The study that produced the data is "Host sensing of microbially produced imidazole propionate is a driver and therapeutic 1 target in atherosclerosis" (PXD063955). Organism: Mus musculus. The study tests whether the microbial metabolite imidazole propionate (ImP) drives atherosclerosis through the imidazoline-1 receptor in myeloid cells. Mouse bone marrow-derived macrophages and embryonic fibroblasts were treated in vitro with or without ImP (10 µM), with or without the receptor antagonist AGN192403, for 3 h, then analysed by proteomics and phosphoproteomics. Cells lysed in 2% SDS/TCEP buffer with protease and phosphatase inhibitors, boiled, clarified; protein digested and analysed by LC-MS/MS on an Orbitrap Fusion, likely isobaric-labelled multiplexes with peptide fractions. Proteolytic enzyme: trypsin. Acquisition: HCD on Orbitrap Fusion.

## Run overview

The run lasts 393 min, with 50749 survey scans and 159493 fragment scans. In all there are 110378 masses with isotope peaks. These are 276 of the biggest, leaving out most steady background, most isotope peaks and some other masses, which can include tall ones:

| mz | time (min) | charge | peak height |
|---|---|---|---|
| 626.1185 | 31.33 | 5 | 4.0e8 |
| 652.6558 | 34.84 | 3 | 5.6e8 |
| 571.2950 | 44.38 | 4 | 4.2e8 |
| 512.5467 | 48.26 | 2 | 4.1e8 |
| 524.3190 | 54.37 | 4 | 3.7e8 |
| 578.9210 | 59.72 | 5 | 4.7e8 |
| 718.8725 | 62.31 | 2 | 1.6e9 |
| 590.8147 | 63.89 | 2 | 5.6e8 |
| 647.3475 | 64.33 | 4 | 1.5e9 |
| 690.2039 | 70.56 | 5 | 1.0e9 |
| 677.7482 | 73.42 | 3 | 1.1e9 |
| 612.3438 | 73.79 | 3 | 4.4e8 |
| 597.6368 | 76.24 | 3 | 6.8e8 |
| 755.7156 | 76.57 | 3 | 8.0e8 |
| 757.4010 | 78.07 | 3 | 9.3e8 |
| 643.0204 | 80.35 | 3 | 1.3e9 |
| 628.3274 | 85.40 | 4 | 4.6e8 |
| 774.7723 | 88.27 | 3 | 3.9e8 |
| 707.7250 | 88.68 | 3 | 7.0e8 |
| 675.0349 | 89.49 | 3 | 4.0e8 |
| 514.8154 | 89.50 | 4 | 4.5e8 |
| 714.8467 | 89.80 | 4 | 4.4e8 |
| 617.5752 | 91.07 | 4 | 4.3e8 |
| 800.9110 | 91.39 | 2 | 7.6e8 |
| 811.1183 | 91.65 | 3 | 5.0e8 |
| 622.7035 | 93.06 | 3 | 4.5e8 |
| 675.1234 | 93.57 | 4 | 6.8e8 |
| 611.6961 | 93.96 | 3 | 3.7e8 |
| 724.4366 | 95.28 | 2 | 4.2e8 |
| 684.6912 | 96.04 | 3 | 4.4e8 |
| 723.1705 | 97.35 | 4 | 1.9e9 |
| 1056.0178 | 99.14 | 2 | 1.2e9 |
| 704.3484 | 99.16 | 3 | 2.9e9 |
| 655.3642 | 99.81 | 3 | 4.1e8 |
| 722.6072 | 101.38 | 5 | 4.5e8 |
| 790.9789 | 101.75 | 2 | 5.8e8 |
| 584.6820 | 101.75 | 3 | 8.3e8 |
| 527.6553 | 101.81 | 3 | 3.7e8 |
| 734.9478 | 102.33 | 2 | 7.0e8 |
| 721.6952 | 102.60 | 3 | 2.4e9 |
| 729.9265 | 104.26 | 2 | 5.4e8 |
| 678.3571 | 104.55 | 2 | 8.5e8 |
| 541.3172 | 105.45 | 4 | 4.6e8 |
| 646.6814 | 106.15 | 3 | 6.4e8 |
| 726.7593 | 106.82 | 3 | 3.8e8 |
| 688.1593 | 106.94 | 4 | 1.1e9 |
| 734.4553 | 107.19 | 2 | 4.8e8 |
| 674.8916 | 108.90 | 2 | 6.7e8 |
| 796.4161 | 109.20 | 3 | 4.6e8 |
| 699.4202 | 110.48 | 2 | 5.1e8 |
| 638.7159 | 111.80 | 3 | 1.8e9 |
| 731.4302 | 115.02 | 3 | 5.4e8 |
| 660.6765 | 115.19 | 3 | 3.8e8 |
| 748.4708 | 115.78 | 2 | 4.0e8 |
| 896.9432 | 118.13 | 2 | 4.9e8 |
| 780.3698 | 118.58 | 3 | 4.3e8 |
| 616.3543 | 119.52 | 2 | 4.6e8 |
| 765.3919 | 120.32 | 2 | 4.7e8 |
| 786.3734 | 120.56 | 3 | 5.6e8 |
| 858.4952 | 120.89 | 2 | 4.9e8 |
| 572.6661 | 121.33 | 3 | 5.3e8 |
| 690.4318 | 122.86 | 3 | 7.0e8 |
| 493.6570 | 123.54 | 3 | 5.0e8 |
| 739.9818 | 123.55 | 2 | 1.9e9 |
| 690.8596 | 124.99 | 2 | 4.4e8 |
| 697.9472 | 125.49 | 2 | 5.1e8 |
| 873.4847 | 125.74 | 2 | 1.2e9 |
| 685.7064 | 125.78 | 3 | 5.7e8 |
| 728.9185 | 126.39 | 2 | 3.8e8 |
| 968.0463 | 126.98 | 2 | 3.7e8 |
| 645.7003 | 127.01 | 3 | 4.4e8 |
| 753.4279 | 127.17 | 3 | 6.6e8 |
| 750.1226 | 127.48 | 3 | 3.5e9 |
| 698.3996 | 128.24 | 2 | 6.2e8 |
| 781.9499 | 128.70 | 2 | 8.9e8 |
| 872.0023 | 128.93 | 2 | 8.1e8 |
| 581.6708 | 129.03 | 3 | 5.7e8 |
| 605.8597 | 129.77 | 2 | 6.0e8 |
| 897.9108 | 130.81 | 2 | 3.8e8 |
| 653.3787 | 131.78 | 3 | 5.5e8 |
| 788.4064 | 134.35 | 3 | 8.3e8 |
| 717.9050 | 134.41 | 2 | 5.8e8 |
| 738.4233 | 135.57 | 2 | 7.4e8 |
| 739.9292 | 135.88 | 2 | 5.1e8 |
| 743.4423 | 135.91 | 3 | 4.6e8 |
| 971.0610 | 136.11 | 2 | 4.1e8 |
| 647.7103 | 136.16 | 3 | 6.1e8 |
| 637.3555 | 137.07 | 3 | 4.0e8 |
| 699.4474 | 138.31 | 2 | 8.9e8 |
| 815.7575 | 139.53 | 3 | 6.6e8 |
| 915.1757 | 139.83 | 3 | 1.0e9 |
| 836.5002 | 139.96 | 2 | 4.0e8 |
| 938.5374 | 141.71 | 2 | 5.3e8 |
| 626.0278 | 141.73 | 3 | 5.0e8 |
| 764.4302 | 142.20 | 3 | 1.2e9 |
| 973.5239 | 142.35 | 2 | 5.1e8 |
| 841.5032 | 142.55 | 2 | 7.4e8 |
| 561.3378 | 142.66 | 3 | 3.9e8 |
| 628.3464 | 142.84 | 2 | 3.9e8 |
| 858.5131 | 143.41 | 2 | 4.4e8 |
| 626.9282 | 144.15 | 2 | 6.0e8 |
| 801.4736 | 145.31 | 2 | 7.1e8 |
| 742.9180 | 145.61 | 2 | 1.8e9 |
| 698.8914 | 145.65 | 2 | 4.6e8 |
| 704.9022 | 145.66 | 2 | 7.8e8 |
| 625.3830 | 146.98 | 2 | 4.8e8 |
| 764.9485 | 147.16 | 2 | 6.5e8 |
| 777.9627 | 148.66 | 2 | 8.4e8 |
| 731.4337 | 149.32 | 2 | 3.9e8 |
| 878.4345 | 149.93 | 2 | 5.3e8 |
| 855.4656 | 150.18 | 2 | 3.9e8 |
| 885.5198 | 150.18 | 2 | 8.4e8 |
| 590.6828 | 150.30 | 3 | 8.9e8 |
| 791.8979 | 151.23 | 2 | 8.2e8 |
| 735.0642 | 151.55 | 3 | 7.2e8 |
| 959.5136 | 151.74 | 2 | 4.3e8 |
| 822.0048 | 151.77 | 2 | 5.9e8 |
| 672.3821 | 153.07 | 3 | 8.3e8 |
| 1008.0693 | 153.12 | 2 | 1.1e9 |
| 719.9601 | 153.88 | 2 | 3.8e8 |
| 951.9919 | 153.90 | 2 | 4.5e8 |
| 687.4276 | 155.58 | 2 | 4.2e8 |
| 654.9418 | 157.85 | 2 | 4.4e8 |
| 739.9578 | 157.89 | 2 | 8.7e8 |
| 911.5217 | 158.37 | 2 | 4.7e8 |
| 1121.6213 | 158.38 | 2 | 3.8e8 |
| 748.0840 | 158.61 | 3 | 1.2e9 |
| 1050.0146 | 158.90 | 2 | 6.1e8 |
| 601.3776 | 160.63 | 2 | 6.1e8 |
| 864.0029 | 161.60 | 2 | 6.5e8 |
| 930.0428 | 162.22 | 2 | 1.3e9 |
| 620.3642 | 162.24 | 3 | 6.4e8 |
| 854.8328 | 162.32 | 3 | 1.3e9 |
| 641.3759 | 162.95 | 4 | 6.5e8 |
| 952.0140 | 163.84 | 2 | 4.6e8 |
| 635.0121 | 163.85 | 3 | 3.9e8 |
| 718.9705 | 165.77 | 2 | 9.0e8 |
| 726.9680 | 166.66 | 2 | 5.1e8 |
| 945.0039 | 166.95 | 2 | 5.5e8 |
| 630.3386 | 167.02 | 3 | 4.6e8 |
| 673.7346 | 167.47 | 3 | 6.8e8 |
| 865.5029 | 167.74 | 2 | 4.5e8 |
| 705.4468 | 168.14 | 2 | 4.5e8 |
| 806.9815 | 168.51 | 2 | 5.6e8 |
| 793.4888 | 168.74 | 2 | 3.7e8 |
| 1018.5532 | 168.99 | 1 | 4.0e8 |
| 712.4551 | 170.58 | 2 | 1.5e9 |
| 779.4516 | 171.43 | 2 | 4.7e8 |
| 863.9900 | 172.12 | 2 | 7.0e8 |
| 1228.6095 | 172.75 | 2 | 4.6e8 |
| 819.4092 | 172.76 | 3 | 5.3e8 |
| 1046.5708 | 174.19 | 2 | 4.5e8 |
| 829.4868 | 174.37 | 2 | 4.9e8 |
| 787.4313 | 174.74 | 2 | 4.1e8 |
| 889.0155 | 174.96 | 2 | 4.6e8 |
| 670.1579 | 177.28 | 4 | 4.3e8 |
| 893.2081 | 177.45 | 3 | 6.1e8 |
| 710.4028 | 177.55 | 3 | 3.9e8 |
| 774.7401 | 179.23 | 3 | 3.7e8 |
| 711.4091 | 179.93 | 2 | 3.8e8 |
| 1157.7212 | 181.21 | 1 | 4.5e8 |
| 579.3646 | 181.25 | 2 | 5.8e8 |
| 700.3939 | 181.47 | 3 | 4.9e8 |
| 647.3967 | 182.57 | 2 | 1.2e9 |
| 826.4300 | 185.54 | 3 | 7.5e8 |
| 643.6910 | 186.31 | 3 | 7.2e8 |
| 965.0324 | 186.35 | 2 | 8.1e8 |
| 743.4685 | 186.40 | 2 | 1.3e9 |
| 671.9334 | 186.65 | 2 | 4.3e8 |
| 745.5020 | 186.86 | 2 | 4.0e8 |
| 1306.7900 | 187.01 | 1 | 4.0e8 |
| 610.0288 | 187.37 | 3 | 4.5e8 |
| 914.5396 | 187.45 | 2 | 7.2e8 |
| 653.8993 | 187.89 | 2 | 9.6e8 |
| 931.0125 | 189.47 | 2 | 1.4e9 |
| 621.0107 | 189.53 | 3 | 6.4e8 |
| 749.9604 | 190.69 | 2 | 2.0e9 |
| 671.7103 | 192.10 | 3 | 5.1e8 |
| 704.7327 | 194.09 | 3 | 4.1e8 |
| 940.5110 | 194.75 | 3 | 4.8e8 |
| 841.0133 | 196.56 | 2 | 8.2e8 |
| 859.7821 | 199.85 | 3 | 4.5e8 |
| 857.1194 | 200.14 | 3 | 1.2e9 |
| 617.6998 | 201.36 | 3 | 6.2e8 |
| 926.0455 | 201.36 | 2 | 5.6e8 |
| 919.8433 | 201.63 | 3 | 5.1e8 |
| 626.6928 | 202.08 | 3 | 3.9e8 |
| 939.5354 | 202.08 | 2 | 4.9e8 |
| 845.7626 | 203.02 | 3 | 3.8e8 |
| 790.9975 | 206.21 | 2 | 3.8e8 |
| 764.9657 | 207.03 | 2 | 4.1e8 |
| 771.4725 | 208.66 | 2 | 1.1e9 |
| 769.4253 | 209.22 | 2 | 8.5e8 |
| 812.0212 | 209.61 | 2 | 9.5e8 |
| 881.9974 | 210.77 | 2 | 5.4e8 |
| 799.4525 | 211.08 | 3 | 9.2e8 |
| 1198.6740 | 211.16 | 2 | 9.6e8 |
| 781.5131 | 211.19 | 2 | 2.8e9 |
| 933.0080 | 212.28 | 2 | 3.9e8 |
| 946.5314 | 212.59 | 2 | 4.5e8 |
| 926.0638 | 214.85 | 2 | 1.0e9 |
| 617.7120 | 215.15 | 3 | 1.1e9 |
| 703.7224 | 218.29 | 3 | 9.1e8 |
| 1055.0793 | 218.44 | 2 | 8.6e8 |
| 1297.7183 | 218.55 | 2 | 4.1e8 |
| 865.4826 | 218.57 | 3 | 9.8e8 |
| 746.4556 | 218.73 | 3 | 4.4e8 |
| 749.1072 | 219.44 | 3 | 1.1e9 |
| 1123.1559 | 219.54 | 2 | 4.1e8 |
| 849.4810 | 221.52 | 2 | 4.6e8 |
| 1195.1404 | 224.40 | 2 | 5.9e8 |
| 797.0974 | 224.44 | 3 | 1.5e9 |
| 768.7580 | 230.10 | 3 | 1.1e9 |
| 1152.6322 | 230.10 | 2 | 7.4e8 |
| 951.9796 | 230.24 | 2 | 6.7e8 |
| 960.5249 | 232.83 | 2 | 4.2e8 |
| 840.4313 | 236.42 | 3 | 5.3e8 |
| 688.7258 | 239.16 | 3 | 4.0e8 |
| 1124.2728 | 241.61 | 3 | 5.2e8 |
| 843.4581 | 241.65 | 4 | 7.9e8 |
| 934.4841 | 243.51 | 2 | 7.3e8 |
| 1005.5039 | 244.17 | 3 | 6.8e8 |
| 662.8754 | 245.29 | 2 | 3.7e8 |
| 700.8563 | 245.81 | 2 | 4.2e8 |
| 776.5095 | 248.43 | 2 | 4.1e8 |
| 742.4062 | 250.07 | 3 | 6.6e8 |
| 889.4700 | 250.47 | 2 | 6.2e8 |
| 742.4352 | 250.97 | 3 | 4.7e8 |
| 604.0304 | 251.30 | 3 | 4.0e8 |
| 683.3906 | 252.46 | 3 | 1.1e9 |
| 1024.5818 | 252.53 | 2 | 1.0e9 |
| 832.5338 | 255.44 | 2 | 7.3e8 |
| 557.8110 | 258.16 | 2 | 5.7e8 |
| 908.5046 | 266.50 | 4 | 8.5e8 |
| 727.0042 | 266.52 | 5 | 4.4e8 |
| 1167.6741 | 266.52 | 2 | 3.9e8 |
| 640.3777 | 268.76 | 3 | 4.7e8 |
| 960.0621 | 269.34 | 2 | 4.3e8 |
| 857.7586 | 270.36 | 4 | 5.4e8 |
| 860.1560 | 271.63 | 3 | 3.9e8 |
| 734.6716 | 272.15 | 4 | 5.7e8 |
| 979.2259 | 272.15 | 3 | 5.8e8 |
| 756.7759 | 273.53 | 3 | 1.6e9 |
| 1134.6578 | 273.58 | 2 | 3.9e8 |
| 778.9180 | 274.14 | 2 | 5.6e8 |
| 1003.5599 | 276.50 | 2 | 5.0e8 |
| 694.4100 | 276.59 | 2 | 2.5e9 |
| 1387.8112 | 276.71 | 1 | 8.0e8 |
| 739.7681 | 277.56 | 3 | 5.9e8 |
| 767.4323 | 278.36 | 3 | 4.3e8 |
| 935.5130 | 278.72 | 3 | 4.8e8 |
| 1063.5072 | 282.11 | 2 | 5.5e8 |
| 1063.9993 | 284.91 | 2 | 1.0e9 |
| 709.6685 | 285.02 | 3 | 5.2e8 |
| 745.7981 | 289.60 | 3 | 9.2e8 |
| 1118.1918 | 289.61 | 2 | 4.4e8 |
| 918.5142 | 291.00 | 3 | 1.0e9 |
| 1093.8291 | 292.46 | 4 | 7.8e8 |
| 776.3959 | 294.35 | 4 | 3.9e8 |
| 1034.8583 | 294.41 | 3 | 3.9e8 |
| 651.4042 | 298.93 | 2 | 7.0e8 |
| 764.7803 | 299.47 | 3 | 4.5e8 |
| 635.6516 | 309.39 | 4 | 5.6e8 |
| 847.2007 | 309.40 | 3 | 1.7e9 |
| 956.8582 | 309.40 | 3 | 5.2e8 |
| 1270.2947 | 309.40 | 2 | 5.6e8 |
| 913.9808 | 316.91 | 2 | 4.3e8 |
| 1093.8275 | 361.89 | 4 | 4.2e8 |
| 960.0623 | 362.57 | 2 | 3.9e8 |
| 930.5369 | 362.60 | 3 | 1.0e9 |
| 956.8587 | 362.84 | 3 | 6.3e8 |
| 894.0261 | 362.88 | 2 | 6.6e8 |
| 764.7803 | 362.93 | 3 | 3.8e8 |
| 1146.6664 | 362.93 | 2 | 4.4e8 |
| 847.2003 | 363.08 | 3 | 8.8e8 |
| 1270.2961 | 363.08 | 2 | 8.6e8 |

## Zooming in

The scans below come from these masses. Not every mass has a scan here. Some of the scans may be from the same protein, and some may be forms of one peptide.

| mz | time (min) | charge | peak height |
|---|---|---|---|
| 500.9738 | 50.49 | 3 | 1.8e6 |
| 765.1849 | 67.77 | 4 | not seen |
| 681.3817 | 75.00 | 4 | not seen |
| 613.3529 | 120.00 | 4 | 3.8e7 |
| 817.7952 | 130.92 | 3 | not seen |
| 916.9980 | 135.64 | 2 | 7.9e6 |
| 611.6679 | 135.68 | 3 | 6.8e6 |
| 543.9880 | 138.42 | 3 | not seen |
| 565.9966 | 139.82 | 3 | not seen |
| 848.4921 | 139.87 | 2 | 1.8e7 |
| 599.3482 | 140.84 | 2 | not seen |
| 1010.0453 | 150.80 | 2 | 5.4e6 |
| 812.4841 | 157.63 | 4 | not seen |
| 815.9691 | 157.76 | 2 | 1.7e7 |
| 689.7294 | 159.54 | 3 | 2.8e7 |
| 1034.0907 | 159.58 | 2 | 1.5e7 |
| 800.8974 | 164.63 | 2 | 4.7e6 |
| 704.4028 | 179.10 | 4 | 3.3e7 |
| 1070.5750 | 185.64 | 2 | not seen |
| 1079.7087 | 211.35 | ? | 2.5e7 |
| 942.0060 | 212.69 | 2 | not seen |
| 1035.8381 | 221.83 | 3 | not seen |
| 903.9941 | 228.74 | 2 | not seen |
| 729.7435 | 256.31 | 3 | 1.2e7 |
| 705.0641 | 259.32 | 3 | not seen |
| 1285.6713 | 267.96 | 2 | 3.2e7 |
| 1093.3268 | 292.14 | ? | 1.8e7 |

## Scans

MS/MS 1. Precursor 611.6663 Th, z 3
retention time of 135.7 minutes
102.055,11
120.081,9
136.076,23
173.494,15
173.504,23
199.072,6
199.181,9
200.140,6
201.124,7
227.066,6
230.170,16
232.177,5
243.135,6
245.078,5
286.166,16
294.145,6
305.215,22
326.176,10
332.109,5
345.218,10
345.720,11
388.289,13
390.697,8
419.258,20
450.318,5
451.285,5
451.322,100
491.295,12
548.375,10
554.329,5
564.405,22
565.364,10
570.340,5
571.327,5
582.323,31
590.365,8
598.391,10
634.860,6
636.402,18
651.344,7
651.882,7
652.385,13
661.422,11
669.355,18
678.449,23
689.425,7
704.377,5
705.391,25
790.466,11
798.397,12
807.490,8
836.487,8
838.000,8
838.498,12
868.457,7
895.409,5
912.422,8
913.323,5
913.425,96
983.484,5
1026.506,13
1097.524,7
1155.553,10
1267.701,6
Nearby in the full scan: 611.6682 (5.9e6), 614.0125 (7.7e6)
Candidate sequences:
- [TMTpro]-NYSEDLENLK[TMTpro] 99%
Fragment ions: immonium E at 102.055 | immonium Y at 136.076 | ED-H2O internal at 227.066 | LE internal at 243.135 | ED internal at 245.078 | intact tag at 305.215 | SED internal at 332.109 | b1 at 419.258 | y1 at 451.322 | a2 at 554.329 | y2 at 564.405 | b2 at 582.323 | b3-H2O at 651.344 | y3-NH3 at 661.422 | b3 at 669.355 | y3 at 678.449 | y4-NH3 at 790.466 | b4 at 798.397 | y4 at 807.490 | b5-H2O at 895.409 | b5 at 913.425 | b6 at 1026.506 | b7 at 1155.553

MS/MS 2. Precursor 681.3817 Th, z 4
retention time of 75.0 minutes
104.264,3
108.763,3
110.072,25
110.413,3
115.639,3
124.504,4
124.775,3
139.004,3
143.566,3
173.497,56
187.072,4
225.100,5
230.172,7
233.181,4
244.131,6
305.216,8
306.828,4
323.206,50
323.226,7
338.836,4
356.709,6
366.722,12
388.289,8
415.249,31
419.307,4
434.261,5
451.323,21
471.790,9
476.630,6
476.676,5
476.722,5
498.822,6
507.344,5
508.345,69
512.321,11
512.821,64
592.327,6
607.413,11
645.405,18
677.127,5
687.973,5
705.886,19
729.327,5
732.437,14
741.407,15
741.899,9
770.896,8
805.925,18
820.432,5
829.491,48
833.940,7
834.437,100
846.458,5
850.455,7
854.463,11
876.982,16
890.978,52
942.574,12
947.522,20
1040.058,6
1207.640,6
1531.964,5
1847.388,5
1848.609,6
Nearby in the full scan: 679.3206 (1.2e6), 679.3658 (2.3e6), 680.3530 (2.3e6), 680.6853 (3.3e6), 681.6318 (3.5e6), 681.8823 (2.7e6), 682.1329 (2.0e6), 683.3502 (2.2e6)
Candidate sequences:
- [TMTpro]-ESAK[TMTpro]PC[Carbamidomethyl]EAEGILPSHGK[TMTpro] 99%
Fragment ions: immonium H at 110.072 | EG internal at 187.072 | SH internal at 225.100 | intact tag at 305.216 | y3++ at 323.206 | y4++ at 366.722 | y5++ at 415.249 | b1 at 434.261 | y1 at 451.323 | y6++ at 471.790 | y2 at 508.345 | b4++ at 512.821 | b3 at 592.327 | y3 at 645.405 | precursor-NH3++++ at 677.127 | b7++ at 705.886 | y4 at 732.437 | b8++ at 741.407 | b9++ at 805.925 | y5 at 829.491 | b10++ at 834.437 | b11++ at 890.978 | y6 at 942.574 | b12++ at 947.522

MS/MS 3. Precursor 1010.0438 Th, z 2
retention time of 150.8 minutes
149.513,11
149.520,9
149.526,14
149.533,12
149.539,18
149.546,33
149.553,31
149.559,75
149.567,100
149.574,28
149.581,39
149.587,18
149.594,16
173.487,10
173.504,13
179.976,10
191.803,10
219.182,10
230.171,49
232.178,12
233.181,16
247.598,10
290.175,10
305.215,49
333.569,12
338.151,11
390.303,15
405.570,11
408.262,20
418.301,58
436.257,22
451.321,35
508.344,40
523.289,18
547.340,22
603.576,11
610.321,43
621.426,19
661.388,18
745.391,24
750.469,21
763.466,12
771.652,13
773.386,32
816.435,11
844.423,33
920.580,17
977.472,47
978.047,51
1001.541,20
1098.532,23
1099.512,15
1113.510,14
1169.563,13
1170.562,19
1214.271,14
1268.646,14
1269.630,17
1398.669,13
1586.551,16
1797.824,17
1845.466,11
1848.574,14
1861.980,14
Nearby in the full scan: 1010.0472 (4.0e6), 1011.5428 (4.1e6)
Candidate sequences:
- [TMTpro]-LENC[Carbamidomethyl]N[Deamidated]YAVELGK[TMTpro] 65%
- [TMTpro]-IENC[Carbamidomethyl]N[Deamidated]YAVELGK[TMTpro] 20%
- [TMTpro]-IENC[Carbamidomethyl]NYAVELGK[TMTpro] isolated at M+1 15%
Fragment ions (top candidate): intact tag at 305.215 | a1 at 390.303 | b1 at 418.301 | y1 at 451.321 | y2 at 508.344 | b2 at 547.340 | y3 at 621.426 | b3 at 661.388 | y4 at 750.469 | y6 at 920.580 | precursor-NH3++ at 1001.541 | b6 at 1099.512 | b7 at 1170.562 | b8 at 1269.630 | b9 at 1398.669

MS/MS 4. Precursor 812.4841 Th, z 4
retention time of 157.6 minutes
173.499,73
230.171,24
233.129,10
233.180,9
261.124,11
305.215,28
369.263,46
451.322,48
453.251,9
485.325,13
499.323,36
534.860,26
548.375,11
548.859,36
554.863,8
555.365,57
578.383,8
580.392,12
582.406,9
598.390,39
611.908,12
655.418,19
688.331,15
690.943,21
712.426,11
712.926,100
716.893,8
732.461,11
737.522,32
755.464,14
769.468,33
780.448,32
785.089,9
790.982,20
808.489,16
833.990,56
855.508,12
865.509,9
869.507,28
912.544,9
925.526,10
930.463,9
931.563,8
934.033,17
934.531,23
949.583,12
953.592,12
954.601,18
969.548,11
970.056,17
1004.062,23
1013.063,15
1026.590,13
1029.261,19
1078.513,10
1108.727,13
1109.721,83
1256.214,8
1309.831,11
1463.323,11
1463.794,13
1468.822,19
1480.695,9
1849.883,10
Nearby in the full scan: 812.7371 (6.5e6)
Candidate sequences:
- [TMTpro]-K[TMTpro]PYVVNDLEAEASLPEK[TMTpro]K[TMTpro] 99%
Fragment ions: PY-CO internal at 233.129 | PY internal at 261.124 | intact tag at 305.215 | b1++ at 369.263 | y1 at 451.322 | b3++ at 499.323 | b4++ at 548.859 | y4++ at 555.365 | b5++ at 598.390 | y5++ at 611.908 | b6++ at 655.418 | PYVVND internal at 688.331 | y7++ at 690.943 | b7++ at 712.926 | b1 at 737.522 | y8++ at 755.464 | b8++ at 769.468 | y9++ at 790.982 | b9++ at 833.990 | y10++ at 855.508 | b10++ at 869.507 | b11-NH3++ at 925.526 | b11++ at 934.033 | b11++ iso1 at 934.531 | b12++ at 969.548 | b12++ iso1 at 970.056 | b13-H2O++ at 1004.062 | b13++ at 1013.063 | y13++ at 1026.590 | y4 at 1109.721 | b6 at 1309.831

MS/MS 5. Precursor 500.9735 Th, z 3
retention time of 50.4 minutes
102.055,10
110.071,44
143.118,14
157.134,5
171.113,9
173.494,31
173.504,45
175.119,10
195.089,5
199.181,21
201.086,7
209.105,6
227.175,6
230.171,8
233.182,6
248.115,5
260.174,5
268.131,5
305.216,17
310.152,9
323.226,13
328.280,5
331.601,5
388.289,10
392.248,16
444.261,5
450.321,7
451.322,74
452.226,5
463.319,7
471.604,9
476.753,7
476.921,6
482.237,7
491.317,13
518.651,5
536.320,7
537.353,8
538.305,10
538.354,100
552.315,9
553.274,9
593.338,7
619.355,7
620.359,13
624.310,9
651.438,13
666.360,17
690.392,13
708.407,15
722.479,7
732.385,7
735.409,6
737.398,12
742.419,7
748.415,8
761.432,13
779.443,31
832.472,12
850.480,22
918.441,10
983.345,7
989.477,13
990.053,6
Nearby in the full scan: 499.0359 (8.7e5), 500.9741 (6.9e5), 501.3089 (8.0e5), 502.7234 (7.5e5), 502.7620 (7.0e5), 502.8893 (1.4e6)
Candidate sequences:
- LLTAHTAAALSK[TMTpro] 99%
Fragment ions: immonium H at 110.071 | a2 at 199.181 | AH internal at 209.105 | b2 at 227.175 | intact tag at 305.216 | TAH internal at 310.152 | y1 at 451.322 | b5 at 536.320 | y2 at 538.354 | b6-H2O at 619.355 | y3 at 651.438 | b7-H2O at 690.392 | b7 at 708.407 | y4 at 722.479 | b8-H2O at 761.432 | b8 at 779.443 | b9-H2O at 832.472 | b9 at 850.480

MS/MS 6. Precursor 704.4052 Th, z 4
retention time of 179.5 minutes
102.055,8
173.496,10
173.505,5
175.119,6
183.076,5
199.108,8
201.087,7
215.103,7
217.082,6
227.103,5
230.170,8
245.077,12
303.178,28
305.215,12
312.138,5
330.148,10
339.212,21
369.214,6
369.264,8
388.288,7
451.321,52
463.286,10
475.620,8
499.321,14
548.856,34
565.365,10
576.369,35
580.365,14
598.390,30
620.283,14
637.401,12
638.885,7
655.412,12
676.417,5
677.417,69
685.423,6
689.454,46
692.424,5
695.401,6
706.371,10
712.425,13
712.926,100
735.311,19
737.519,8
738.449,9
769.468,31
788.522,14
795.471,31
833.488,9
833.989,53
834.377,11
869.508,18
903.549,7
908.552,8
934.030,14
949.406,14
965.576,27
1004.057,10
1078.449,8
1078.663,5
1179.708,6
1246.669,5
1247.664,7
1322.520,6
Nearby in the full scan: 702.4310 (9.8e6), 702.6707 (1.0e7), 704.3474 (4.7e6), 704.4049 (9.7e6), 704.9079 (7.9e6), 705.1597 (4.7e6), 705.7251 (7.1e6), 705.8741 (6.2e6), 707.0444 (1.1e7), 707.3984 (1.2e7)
Against scan 4, the neutral mass is about 432.32 Da lighter. Shared peaks include that scan's b5++, b6++, b7++, b8++, b9++, b10++, b11++ and y1. Shifted by that mass, divided by the ion's charge: that scan's y4 to 677.417 (y3 here), y4++ to 339.212 (y3++ here).
Candidate sequences:
- [TMTpro]-K[TMTpro]PYVVNDLEAEASLPEK[TMTpro] 99%
Fragment ions: immonium E at 102.055 | EA-H2O internal at 183.076 | PE-CO internal at 199.108 | EA internal at 201.087 | PE internal at 227.103 | intact tag at 305.215 | y3++ at 339.212 | ASLP internal at 369.214 | b1++ at 369.264 | y1 at 451.321 | b3++ at 499.321 | b4++ at 548.856 | y2 at 580.365 | b5++ at 598.390 | b6++ at 655.412 | y3 at 677.417 | b7++ at 712.926 | b1 at 737.519 | b8++ at 769.468 | b9++ at 833.989 | b10++ at 869.508 | b11++ at 934.030 | b13-H2O++ at 1004.057

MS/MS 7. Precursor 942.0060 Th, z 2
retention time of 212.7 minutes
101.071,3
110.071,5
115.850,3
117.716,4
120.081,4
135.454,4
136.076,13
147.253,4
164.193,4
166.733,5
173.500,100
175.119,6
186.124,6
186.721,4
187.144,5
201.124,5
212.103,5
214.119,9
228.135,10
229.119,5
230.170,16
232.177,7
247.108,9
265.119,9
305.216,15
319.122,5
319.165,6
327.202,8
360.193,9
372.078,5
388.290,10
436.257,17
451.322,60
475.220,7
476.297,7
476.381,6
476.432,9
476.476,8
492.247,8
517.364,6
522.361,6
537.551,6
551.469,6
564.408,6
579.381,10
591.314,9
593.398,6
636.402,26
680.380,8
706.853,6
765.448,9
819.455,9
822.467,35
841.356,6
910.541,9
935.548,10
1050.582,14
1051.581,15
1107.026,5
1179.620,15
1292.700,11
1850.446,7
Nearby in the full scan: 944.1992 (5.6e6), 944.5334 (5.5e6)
Candidate sequences:
- YTLNVLEDLGEGQK[TMTpro] 99%
Fragment ions: immonium Q at 101.071 | immonium Y at 136.076 | b2-H2O at 247.108 | b2 at 265.119 | intact tag at 305.216 | LNV internal at 327.202 | b3-H2O at 360.193 | y1 at 451.322 | b4-NH3 at 475.220 | b4 at 492.247 | y2 at 579.381 | b5 at 591.314 | y3 at 636.402 | y4 at 765.448 | y5 at 822.467 | y6 at 935.548 | y7 at 1050.582 | y7 iso1 at 1051.581 | y8 at 1179.620 | y9 at 1292.700

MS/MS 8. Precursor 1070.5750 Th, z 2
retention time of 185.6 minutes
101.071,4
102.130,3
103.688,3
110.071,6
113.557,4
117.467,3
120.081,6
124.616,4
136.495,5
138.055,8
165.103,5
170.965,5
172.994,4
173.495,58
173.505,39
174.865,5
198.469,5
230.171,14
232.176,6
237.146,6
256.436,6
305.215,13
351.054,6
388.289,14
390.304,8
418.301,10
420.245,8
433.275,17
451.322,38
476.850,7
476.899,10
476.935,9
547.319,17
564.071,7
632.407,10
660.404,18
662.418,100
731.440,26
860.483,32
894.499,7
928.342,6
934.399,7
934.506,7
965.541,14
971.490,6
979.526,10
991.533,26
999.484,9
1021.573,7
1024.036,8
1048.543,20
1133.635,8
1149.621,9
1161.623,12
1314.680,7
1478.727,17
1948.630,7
Candidate sequences:
- [TMTpro]-QNLAEMGLAMDPNK[TMTpro] 99%
Fragment ions: immonium Q at 101.071 | intact tag at 305.215 | b1 at 433.275 | y1 at 451.322 | b2 at 547.319 | a3 at 632.407 | b3 at 660.404 | y3 at 662.418 | b4 at 731.440 | b5 at 860.483 | y6 at 979.526 | b6 at 991.533 | b7 at 1048.543 | a8 at 1133.635 | y8 at 1149.621 | b8 at 1161.623 | b11 at 1478.727

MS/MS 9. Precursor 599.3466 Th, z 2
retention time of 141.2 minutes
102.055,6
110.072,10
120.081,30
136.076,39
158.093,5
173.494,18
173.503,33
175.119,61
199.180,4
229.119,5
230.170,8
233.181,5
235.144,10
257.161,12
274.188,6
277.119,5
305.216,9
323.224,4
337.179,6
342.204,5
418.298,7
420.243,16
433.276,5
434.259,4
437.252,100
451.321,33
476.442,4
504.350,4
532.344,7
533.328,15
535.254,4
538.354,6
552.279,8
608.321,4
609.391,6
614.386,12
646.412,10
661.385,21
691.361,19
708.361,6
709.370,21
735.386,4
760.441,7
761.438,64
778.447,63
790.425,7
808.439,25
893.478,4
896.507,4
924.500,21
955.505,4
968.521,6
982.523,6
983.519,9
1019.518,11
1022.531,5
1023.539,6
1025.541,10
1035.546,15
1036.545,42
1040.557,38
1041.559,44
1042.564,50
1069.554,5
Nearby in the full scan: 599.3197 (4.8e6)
Candidate sequences:
- [TMTpro]-DLIDYVR 99%
Fragment ions: immonium Y at 136.076 | y1-NH3 at 158.093 | y1 at 175.119 | ID internal at 229.119 | y2-NH3 at 257.161 | y2 at 274.188 | intact tag at 305.216 | LID internal at 342.204 | b1 at 420.243 | y3 at 437.252 | b2 at 533.328 | y4-NH3 at 535.254 | y4 at 552.279 | b3 at 646.412 | y6-H2O at 760.441 | b4 at 761.438 | y6 at 778.447 | a5 at 896.507 | b5 at 924.500

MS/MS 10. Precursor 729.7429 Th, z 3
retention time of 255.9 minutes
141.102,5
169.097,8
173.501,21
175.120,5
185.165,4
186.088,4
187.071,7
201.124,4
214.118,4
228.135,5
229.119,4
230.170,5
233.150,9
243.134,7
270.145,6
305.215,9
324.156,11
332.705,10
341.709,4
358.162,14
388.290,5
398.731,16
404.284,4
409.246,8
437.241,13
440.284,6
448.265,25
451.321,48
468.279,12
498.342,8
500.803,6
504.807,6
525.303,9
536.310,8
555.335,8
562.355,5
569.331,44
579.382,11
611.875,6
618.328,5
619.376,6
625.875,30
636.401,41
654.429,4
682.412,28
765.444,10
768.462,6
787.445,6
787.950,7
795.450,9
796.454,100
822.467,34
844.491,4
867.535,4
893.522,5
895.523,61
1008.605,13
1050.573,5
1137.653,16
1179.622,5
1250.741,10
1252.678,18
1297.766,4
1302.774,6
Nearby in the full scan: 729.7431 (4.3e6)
Compared with scan 7, this peptide measures about 304.21 Da heavier. Recurring here: scan 7's y1, y2, y3, y4, y5, y7 and y8. Shifted by that mass: that scan's b2 to 569.331, b4 to 796.454, b5 to 895.523.
Candidate sequences:
- [TMTpro]-YTLNVLEDLGEGQK[TMTpro] 99%
Fragment ions: GQ internal at 186.088 | GE internal at 187.071 | DL-CO internal at 201.124 | NV internal at 214.118 | LN internal at 228.135 | DL internal at 229.119 | LE internal at 243.134 | intact tag at 305.215 | LED internal at 358.162 | a1 at 440.284 | y1 at 451.321 | b1 at 468.279 | y2-NH3 at 562.355 | b2 at 569.331 | y2 at 579.382 | y3-NH3 at 619.376 | y3 at 636.401 | b3 at 682.412 | y4 at 765.444 | a4 at 768.462 | b4 at 796.454 | y5 at 822.467 | b5 at 895.523 | b6 at 1008.605 | y7 at 1050.573 | b7 at 1137.653 | y8 at 1179.622 | b8 at 1252.678

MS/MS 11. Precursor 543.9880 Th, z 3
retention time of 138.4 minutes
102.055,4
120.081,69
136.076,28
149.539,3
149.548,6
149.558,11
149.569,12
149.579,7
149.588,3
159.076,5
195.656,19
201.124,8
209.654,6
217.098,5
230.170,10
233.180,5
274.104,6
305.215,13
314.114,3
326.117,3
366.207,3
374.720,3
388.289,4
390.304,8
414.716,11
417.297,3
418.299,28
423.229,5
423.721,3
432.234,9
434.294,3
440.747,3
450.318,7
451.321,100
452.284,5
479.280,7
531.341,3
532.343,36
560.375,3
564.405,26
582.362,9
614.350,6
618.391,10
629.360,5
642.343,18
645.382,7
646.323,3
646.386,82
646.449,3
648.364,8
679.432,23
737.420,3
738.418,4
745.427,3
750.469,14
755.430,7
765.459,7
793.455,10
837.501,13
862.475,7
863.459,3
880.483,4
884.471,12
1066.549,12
Candidate sequences:
- [TMTpro]-INNFSADIK[TMTpro] 99%
Fragment ions: immonium F at 120.081 | SA internal at 159.076 | SAD internal at 274.104 | intact tag at 305.215 | a1 at 390.304 | b1 at 418.299 | y1-NH3 at 434.294 | y1 at 451.321 | b2 at 532.343 | y2 at 564.405 | a3 at 618.391 | b3-NH3 at 629.360 | b3 at 646.386 | y3 at 679.432 | y4 at 750.469 | a4 at 765.459 | b4 at 793.455 | y5 at 837.501 | b5-H2O at 862.475 | b5-NH3 at 863.459 | b5 at 880.483 | b7 at 1066.549

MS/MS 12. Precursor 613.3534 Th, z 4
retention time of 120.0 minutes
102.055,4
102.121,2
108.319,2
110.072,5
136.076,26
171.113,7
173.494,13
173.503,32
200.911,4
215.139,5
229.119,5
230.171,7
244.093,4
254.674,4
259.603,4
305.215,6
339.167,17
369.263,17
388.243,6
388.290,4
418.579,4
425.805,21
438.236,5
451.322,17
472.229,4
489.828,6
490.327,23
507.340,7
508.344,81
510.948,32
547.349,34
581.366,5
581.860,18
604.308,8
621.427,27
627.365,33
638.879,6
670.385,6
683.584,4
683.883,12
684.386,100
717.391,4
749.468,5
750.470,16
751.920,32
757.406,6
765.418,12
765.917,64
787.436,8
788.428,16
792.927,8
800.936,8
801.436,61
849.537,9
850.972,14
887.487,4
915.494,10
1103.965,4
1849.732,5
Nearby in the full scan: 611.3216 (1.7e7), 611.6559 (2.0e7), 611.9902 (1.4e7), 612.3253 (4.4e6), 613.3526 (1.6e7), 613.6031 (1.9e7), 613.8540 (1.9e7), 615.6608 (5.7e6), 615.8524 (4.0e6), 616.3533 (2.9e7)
Candidate sequences:
- [TMTpro]-K[TMTpro]LENC[Carbamidomethyl]NYAVELGK[TMTpro] 75%
- [TMTpro]-K[TMTpro]IENC[Carbamidomethyl]NYAVELGK[TMTpro] 20%
These differ only by I and L, which have the same mass.
Fragment ions (top candidate): immonium E at 102.055 | immonium Y at 136.076 | AV internal at 171.113 | VE internal at 229.119 | EN internal at 244.093 | y2++ at 254.674 | intact tag at 305.215 | b1++ at 369.263 | b2++ at 425.805 | y1 at 451.322 | b3++ at 490.327 | y2 at 508.344 | b4++ at 547.349 | y3 at 621.427 | b5++ at 627.365 | b6++ at 684.386 | y4 at 750.470 | b7-NH3++ at 757.406 | b7++ at 765.917 | b8-NH3++ at 792.927 | b8++ at 801.436 | y5 at 849.537 | b9++ at 850.972 | b10++ at 915.494

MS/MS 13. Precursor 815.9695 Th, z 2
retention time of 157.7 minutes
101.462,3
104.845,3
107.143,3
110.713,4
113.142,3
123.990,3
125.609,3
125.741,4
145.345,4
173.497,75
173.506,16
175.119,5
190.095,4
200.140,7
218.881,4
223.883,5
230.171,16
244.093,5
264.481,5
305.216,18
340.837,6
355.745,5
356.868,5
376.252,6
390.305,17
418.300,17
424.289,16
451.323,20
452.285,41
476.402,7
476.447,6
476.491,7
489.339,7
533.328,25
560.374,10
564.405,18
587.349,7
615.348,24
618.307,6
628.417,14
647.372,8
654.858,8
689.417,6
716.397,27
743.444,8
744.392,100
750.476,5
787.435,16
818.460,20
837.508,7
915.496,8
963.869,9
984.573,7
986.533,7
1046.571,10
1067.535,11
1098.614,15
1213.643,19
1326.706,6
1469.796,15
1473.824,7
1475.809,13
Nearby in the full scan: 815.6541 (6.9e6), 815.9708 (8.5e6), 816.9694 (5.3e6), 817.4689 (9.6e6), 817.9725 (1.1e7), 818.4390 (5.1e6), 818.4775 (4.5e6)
Against scan 11, this peptide measures about 0.98 Da heavier. Shared peaks include that scan's b1, y1, y2, y4 and y5. Moved by the same mass: that scan's b2 to 533.328, b3 to 647.372, b7 to 1067.535.
Candidate sequences:
- [TMTpro]-IN[Deamidated]NFSADIK[TMTpro] 99%
Fragment ions: intact tag at 305.216 | a1 at 390.305 | b1 at 418.300 | y1 at 451.323 | b2 at 533.328 | y2 at 564.405 | b3 at 647.372 | y4 at 750.476 | y5 at 837.508 | y6 at 984.573 | b7 at 1067.535 | y7 at 1098.614 | y8 at 1213.643

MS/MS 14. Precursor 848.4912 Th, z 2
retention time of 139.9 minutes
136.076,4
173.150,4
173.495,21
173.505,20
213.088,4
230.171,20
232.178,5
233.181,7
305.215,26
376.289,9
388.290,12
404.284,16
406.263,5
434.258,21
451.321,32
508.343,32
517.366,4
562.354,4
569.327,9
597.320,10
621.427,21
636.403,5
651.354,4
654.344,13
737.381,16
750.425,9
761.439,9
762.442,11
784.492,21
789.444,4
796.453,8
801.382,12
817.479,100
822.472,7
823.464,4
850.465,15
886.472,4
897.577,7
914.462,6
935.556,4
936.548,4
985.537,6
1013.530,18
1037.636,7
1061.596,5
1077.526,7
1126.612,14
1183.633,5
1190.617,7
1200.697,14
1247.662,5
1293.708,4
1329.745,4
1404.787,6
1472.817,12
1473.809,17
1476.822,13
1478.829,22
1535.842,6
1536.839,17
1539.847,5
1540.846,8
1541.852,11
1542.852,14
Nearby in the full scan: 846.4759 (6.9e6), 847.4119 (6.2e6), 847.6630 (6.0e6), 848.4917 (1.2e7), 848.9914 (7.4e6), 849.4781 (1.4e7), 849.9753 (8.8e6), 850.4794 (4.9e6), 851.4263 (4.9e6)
Relative to scan 7, this peptide measures about 187.03 Da lighter. The peaks in common include scan 7's y1, y3, y5 and y6. Shifted by that mass: that scan's b5 to 404.284 (b1 here).
Candidate sequences:
- [TMTpro]-VLEDLGEGQK[TMTpro] 85%
Fragment ions: intact tag at 305.215 | a1 at 376.289 | b1 at 404.284 | y1 at 451.321 | b2 at 517.366 | y2-NH3 at 562.354 | y3 at 636.403 | b4 at 761.439 | y5 at 822.472 | y6 at 935.556

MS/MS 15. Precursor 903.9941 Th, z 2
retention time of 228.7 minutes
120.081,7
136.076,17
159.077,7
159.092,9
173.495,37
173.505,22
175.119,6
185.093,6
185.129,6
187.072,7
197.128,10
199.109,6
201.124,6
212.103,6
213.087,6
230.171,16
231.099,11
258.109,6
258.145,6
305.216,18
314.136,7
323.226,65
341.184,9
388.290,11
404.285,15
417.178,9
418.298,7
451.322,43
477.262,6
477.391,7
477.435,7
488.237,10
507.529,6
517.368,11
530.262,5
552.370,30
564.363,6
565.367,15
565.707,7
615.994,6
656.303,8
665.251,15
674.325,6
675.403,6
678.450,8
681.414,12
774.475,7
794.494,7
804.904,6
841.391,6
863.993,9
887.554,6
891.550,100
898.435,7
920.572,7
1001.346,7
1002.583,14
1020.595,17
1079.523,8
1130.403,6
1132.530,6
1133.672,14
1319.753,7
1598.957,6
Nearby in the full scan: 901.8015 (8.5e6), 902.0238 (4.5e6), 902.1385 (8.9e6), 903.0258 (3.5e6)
Candidate sequences:
- TGVTEWLEPLETK[TMTpro] 99%
Fragment ions: b2 at 159.077 | immonium W at 159.092 | b3 at 258.145 | intact tag at 305.216 | b4-H2O at 341.184 | TEW internal at 417.178 | y1 at 451.322 | b5 at 488.237 | TEWL internal at 530.262 | y2 at 552.370 | b6-H2O at 656.303 | y3 at 681.414 | y4 at 794.494 | y5 at 891.550 | b8-H2O at 898.435 | y6-H2O at 1002.583 | y6 at 1020.595 | y7 at 1133.672 | y8 at 1319.753

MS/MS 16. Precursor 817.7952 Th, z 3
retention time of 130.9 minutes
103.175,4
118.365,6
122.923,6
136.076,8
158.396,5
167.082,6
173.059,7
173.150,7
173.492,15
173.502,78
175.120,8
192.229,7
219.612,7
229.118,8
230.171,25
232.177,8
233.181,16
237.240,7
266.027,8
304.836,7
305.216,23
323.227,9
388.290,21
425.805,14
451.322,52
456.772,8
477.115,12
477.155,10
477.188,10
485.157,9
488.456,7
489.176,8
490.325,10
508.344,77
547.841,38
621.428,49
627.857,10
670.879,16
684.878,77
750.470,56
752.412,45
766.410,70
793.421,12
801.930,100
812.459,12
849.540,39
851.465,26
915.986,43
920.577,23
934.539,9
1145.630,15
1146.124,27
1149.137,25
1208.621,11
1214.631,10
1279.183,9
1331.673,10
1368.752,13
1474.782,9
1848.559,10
Candidate sequences:
- [TMTpro]-K[TMTpro]LEN[Deamidated]C[Carbamidomethyl]NYAVELGK[TMTpro] 75%
- [TMTpro]-K[TMTpro]IEN[Deamidated]C[Carbamidomethyl]NYAVELGK[TMTpro] 20%
These differ only by I and L, which have the same mass.
Fragment ions (top candidate): immonium Y at 136.076 | VE internal at 229.118 | intact tag at 305.216 | b2++ at 425.805 | y1 at 451.322 | b3++ at 490.325 | y2 at 508.344 | b4++ at 547.841 | y3 at 621.428 | b5++ at 627.857 | b6++ at 684.878 | y4 at 750.470 | b7++ at 766.410 | b8-NH3++ at 793.421 | b8++ at 801.930 | y5 at 849.540 | b9++ at 851.465 | b10++ at 915.986 | y6 at 920.577 | b6 at 1368.752

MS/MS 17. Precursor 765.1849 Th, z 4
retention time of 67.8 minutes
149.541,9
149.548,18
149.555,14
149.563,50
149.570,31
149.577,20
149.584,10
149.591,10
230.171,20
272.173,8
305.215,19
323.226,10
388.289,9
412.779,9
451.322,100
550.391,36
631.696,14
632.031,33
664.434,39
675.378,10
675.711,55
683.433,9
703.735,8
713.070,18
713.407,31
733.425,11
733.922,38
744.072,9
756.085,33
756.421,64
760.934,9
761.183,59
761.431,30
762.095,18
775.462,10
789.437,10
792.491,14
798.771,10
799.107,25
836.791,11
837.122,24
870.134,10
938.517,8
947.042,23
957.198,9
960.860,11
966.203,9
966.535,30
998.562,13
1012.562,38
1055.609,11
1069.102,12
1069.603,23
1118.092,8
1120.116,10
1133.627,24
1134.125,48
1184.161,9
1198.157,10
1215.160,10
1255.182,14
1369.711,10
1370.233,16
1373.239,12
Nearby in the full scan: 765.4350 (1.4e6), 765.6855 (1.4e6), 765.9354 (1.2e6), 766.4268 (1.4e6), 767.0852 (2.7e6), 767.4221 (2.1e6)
Candidate sequences:
- [TMTpro]-SK[TMTpro]PVTSRPQSSEMLEQNVK[TMTpro] 90%
Fragment ions: intact tag at 305.215 | b2++ at 412.779 | y1 at 451.322 | y2 at 550.391 | b12+++ at 631.696 | y3 at 664.434 | b13+++ at 675.378 | b14+++ at 713.070 | b14+++ iso1 at 713.407 | b15+++ at 756.085 | b15+++ iso1 at 756.421 | precursor-NH3++++ at 760.934 | y4-NH3 at 775.462 | y4 at 792.491 | b16+++ at 798.771 | b16+++ iso1 at 799.107 | b17+++ at 836.791 | b17+++ iso1 at 837.122 | b12++ at 947.042 | b13++ at 1012.562 | b14++ at 1069.102 | b14++ iso1 at 1069.603 | b15++ at 1133.627 | b15++ iso1 at 1134.125

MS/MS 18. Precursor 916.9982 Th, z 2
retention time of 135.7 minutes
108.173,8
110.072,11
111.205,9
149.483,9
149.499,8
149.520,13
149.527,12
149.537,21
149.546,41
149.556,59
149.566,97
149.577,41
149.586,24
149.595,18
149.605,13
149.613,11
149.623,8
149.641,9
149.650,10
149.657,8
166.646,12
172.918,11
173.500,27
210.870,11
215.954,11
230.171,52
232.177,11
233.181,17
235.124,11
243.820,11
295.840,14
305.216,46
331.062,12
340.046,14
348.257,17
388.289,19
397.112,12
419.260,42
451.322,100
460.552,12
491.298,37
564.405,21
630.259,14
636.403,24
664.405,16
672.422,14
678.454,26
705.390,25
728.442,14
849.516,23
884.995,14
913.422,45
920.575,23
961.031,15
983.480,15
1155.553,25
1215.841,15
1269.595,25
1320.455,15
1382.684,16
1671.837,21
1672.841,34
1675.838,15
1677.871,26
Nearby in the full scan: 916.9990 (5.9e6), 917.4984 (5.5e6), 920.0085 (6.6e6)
Same neutral mass as scan 1, in a different charge state and at about the same time. The peaks in common include that scan's b1, b5, b7, y1, y2 and y3.
Candidate sequences:
- [TMTpro]-NYSEDLENLK[TMTpro] 99%
Fragment ions: intact tag at 305.216 | b1 at 419.260 | y1 at 451.322 | y2 at 564.405 | y3 at 678.454 | b5 at 913.422 | y5 at 920.575 | b7 at 1155.553 | b8 at 1269.595 | b9 at 1382.684

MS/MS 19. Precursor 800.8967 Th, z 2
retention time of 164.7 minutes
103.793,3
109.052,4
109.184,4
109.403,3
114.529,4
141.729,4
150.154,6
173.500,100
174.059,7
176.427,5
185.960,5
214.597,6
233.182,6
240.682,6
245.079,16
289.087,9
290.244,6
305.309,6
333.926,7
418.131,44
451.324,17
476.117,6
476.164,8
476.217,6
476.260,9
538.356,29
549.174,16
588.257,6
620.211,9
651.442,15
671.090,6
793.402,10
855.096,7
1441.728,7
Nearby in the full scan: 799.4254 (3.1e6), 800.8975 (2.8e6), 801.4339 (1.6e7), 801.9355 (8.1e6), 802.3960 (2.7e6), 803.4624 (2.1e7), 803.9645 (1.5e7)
Candidate sequences:
- [Acetyl]-MDEMATTQISK[TMTpro] 99%
Fragment ions: b1 at 174.059 | b2 at 289.087 | b3 at 418.131 | y1 at 451.324 | y2 at 538.356 | b4 at 549.174 | b5 at 620.211 | y3 at 651.442

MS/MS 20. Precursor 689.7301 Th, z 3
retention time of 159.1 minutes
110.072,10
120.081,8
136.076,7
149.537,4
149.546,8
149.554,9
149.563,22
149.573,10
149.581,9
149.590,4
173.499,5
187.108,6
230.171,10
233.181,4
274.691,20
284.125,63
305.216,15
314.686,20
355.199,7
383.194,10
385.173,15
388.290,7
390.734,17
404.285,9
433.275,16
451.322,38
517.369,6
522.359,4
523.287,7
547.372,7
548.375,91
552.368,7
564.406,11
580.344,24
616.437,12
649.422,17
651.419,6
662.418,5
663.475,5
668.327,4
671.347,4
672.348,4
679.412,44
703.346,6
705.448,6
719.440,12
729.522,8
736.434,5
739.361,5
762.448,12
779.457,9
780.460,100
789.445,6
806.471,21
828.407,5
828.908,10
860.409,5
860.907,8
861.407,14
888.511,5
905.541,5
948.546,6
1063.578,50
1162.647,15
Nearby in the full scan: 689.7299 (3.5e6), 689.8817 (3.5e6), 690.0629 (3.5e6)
Candidate sequences:
- [TMTpro]-QFVTPADVVSGNPK[TMTpro] 99%
Fragment ions: immonium F at 120.081 | VS internal at 187.108 | y2++ at 274.691 | PAD internal at 284.125 | intact tag at 305.216 | PADV internal at 383.194 | TPAD internal at 385.173 | b1 at 433.275 | y1 at 451.322 | y2 at 548.375 | b2 at 580.344 | a3 at 651.419 | y3 at 662.418 | b3 at 679.412 | y4 at 719.440 | b4-H2O at 762.448 | b4 at 780.460 | y5-NH3 at 789.445 | y5 at 806.471 | y6-NH3 at 888.511 | y6 at 905.541 | b6 at 948.546 | b7 at 1063.578 | b8 at 1162.647

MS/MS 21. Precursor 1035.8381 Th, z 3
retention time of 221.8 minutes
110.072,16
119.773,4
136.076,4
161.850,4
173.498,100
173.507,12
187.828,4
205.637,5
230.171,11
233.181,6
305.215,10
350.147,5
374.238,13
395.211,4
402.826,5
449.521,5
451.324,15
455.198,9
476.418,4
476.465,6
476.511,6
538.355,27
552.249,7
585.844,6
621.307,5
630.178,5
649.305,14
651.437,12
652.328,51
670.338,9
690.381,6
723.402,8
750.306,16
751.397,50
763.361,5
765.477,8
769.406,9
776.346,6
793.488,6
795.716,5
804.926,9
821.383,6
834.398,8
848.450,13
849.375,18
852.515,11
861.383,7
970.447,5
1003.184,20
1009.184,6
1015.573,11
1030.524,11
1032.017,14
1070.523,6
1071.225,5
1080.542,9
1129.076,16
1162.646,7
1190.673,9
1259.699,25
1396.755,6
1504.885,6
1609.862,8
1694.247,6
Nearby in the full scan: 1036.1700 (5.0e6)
Candidate sequences: unidentified

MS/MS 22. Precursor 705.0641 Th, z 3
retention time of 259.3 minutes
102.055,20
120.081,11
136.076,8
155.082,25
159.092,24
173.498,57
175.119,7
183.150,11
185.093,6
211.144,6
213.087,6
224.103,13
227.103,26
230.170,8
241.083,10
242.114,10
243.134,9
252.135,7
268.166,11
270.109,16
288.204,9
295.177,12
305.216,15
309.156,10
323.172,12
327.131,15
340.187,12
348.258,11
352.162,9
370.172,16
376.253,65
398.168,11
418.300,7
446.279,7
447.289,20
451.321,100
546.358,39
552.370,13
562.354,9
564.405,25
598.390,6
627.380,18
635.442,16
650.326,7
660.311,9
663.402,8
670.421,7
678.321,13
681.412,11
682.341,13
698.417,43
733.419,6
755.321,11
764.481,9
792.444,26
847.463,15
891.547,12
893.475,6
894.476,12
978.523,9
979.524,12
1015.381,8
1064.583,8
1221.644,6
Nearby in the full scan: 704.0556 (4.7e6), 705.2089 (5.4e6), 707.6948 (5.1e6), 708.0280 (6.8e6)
Candidate sequences:
- [TMTpro]-TGVTEWLEPLETK[TMTpro] isolated at M+2 90%
Fragment ions: immonium E at 102.055 | immonium W at 159.092 | intact tag at 305.216 | LEP internal at 340.187 | y5++ at 446.279 | y1 at 451.321 | y2 at 552.370 | b3 at 562.354 | b4 at 663.402 | y3 at 681.412 | b5 at 792.444 | y5 at 891.547 | b6 at 978.523 | b6 iso1 at 979.524

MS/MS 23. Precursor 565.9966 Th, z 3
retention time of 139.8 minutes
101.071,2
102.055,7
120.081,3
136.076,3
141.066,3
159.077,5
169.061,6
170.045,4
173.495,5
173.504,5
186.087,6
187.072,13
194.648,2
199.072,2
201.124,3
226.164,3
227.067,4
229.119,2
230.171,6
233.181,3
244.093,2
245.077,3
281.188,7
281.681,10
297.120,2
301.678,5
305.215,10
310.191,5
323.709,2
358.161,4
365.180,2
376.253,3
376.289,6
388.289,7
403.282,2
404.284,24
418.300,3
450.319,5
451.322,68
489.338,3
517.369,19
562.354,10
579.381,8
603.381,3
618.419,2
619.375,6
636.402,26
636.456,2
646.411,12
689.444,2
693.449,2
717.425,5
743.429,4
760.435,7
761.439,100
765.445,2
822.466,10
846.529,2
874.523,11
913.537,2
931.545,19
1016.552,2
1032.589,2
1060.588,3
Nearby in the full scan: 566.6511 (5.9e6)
The same neutral mass as scan 14, in a different charge state and at about the same time. Recurring here: that scan's b1, b2, b4, y1, y3 and y5.
Candidate sequences:
- [TMTpro]-VLEDLGEGQK[TMTpro] 99%
Fragment ions: immonium Q at 101.071 | immonium E at 102.055 | GE-CO internal at 159.077 | GE-H2O internal at 169.061 | GQ internal at 186.087 | GE internal at 187.072 | DL-CO internal at 201.124 | y1++ at 226.164 | ED-H2O internal at 227.067 | DL internal at 229.119 | GEG internal at 244.093 | ED internal at 245.077 | y2-NH3++ at 281.681 | intact tag at 305.215 | y3-NH3++ at 310.191 | LED internal at 358.161 | a1 at 376.289 | b1 at 404.284 | y1 at 451.322 | b2 at 517.369 | y2-NH3 at 562.354 | y2 at 579.381 | a3 at 618.419 | y3-NH3 at 619.375 | y3 at 636.402 | b3 at 646.411 | b4-H2O at 743.429 | b4 at 761.439 | y4 at 765.445 | y5 at 822.466 | a5 at 846.529 | b5 at 874.523 | b6-H2O at 913.537 | b6 at 931.545 | a7 at 1032.589 | b7 at 1060.588

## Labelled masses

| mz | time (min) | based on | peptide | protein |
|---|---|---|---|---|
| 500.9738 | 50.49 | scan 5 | LLTAHTAAALSK[TMTpro] | Ndufv3 |
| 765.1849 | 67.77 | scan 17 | [TMTpro]-SK[TMTpro]PVTSRPQSSEMLEQNVK[TMTpro] | Ndufv3 |
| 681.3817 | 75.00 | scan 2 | [TMTpro]-ESAK[TMTpro]PC[Carbamidomethyl]EAEGILPSHGK[TMTpro] | Ndufv3 |
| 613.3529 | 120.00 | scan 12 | [TMTpro]-K[TMTpro]LENC[Carbamidomethyl]NYAVELGK[TMTpro] (I or L uncertain) | Pls3 (or a close relative) |
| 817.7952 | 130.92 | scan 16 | [TMTpro]-K[TMTpro]LEN[Deamidated]C[Carbamidomethyl]NYAVELGK[TMTpro] (I or L uncertain) | Pls3 (or a close relative) |
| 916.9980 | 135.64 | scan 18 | [TMTpro]-NYSEDLENLK[TMTpro] | Zwilch |
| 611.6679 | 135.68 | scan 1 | [TMTpro]-NYSEDLENLK[TMTpro] | Zwilch |
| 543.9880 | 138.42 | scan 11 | [TMTpro]-INNFSADIK[TMTpro] | Pls3 |
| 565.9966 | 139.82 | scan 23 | [TMTpro]-VLEDLGEGQK[TMTpro] | Pls3 |
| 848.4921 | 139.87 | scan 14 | [TMTpro]-VLEDLGEGQK[TMTpro] | Pls3 |
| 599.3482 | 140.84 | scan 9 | [TMTpro]-DLIDYVR | Nop16 |
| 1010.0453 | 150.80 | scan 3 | [TMTpro]-LENC[Carbamidomethyl]N[Deamidated]YAVELGK[TMTpro] (I or L uncertain) | Pls3 (or a close relative) |
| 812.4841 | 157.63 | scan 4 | [TMTpro]-K[TMTpro]PYVVNDLEAEASLPEK[TMTpro]K[TMTpro] | Nop16 |
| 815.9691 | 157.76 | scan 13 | [TMTpro]-IN[Deamidated]NFSADIK[TMTpro] | Pls3 |
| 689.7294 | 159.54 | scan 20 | [TMTpro]-QFVTPADVVSGNPK[TMTpro] | Pls3 (or a close relative) |
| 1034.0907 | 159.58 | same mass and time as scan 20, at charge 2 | [TMTpro]-QFVTPADVVSGNPK[TMTpro] | Pls3 (or a close relative) |
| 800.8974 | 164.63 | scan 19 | [Acetyl]-MDEMATTQISK[TMTpro] | Pls3 |
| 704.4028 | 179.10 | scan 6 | [TMTpro]-K[TMTpro]PYVVNDLEAEASLPEK[TMTpro] | Nop16 |
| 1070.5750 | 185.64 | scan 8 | [TMTpro]-QNLAEMGLAMDPNK[TMTpro] | Nop16 |
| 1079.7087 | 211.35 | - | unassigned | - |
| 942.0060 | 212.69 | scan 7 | YTLNVLEDLGEGQK[TMTpro] | Pls3 |
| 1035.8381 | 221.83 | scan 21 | unassigned | - |
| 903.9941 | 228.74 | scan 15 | TGVTEWLEPLETK[TMTpro] | Zwilch |
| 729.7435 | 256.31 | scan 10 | [TMTpro]-YTLNVLEDLGEGQK[TMTpro] | Pls3 |
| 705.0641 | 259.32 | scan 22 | [TMTpro]-TGVTEWLEPLETK[TMTpro] isolated at M+2 | Zwilch |
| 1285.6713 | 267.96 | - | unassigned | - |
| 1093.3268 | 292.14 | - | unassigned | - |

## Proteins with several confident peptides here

- Scans 1, 15, 18 and 22: 2 peptides of Protein zwilch homolog (Zwilch, Q8R060). These scans cover residues 177-186 and 281-293 of its 589 residues.
- Scans 2, 5 and 17: 3 peptides of NADH:ubiquinone oxidoreductase core subunit V3 (Ndufv3, Q3U422). These scans cover residues 67-78, 244-262 and 278-294 of its 468 residues.
- Scans 3, 7, 10, 11, 12, 13, 14, 16, 19, 20 and 23: 7 peptides of Plastin-3 (Pls3, Q99K51). These scans cover residues 1-11, 289-297, 351-364, 459-471 and 505-518 of its 630 residues. 3 of the peptides could also come from a close relative.
- Scans 4, 6, 8 and 9: 4 peptides of Nucleolar protein 16 (Nop16, Q9CPT5). These scans cover residues 51-64, 90-107 and 114-120 of its 178 residues.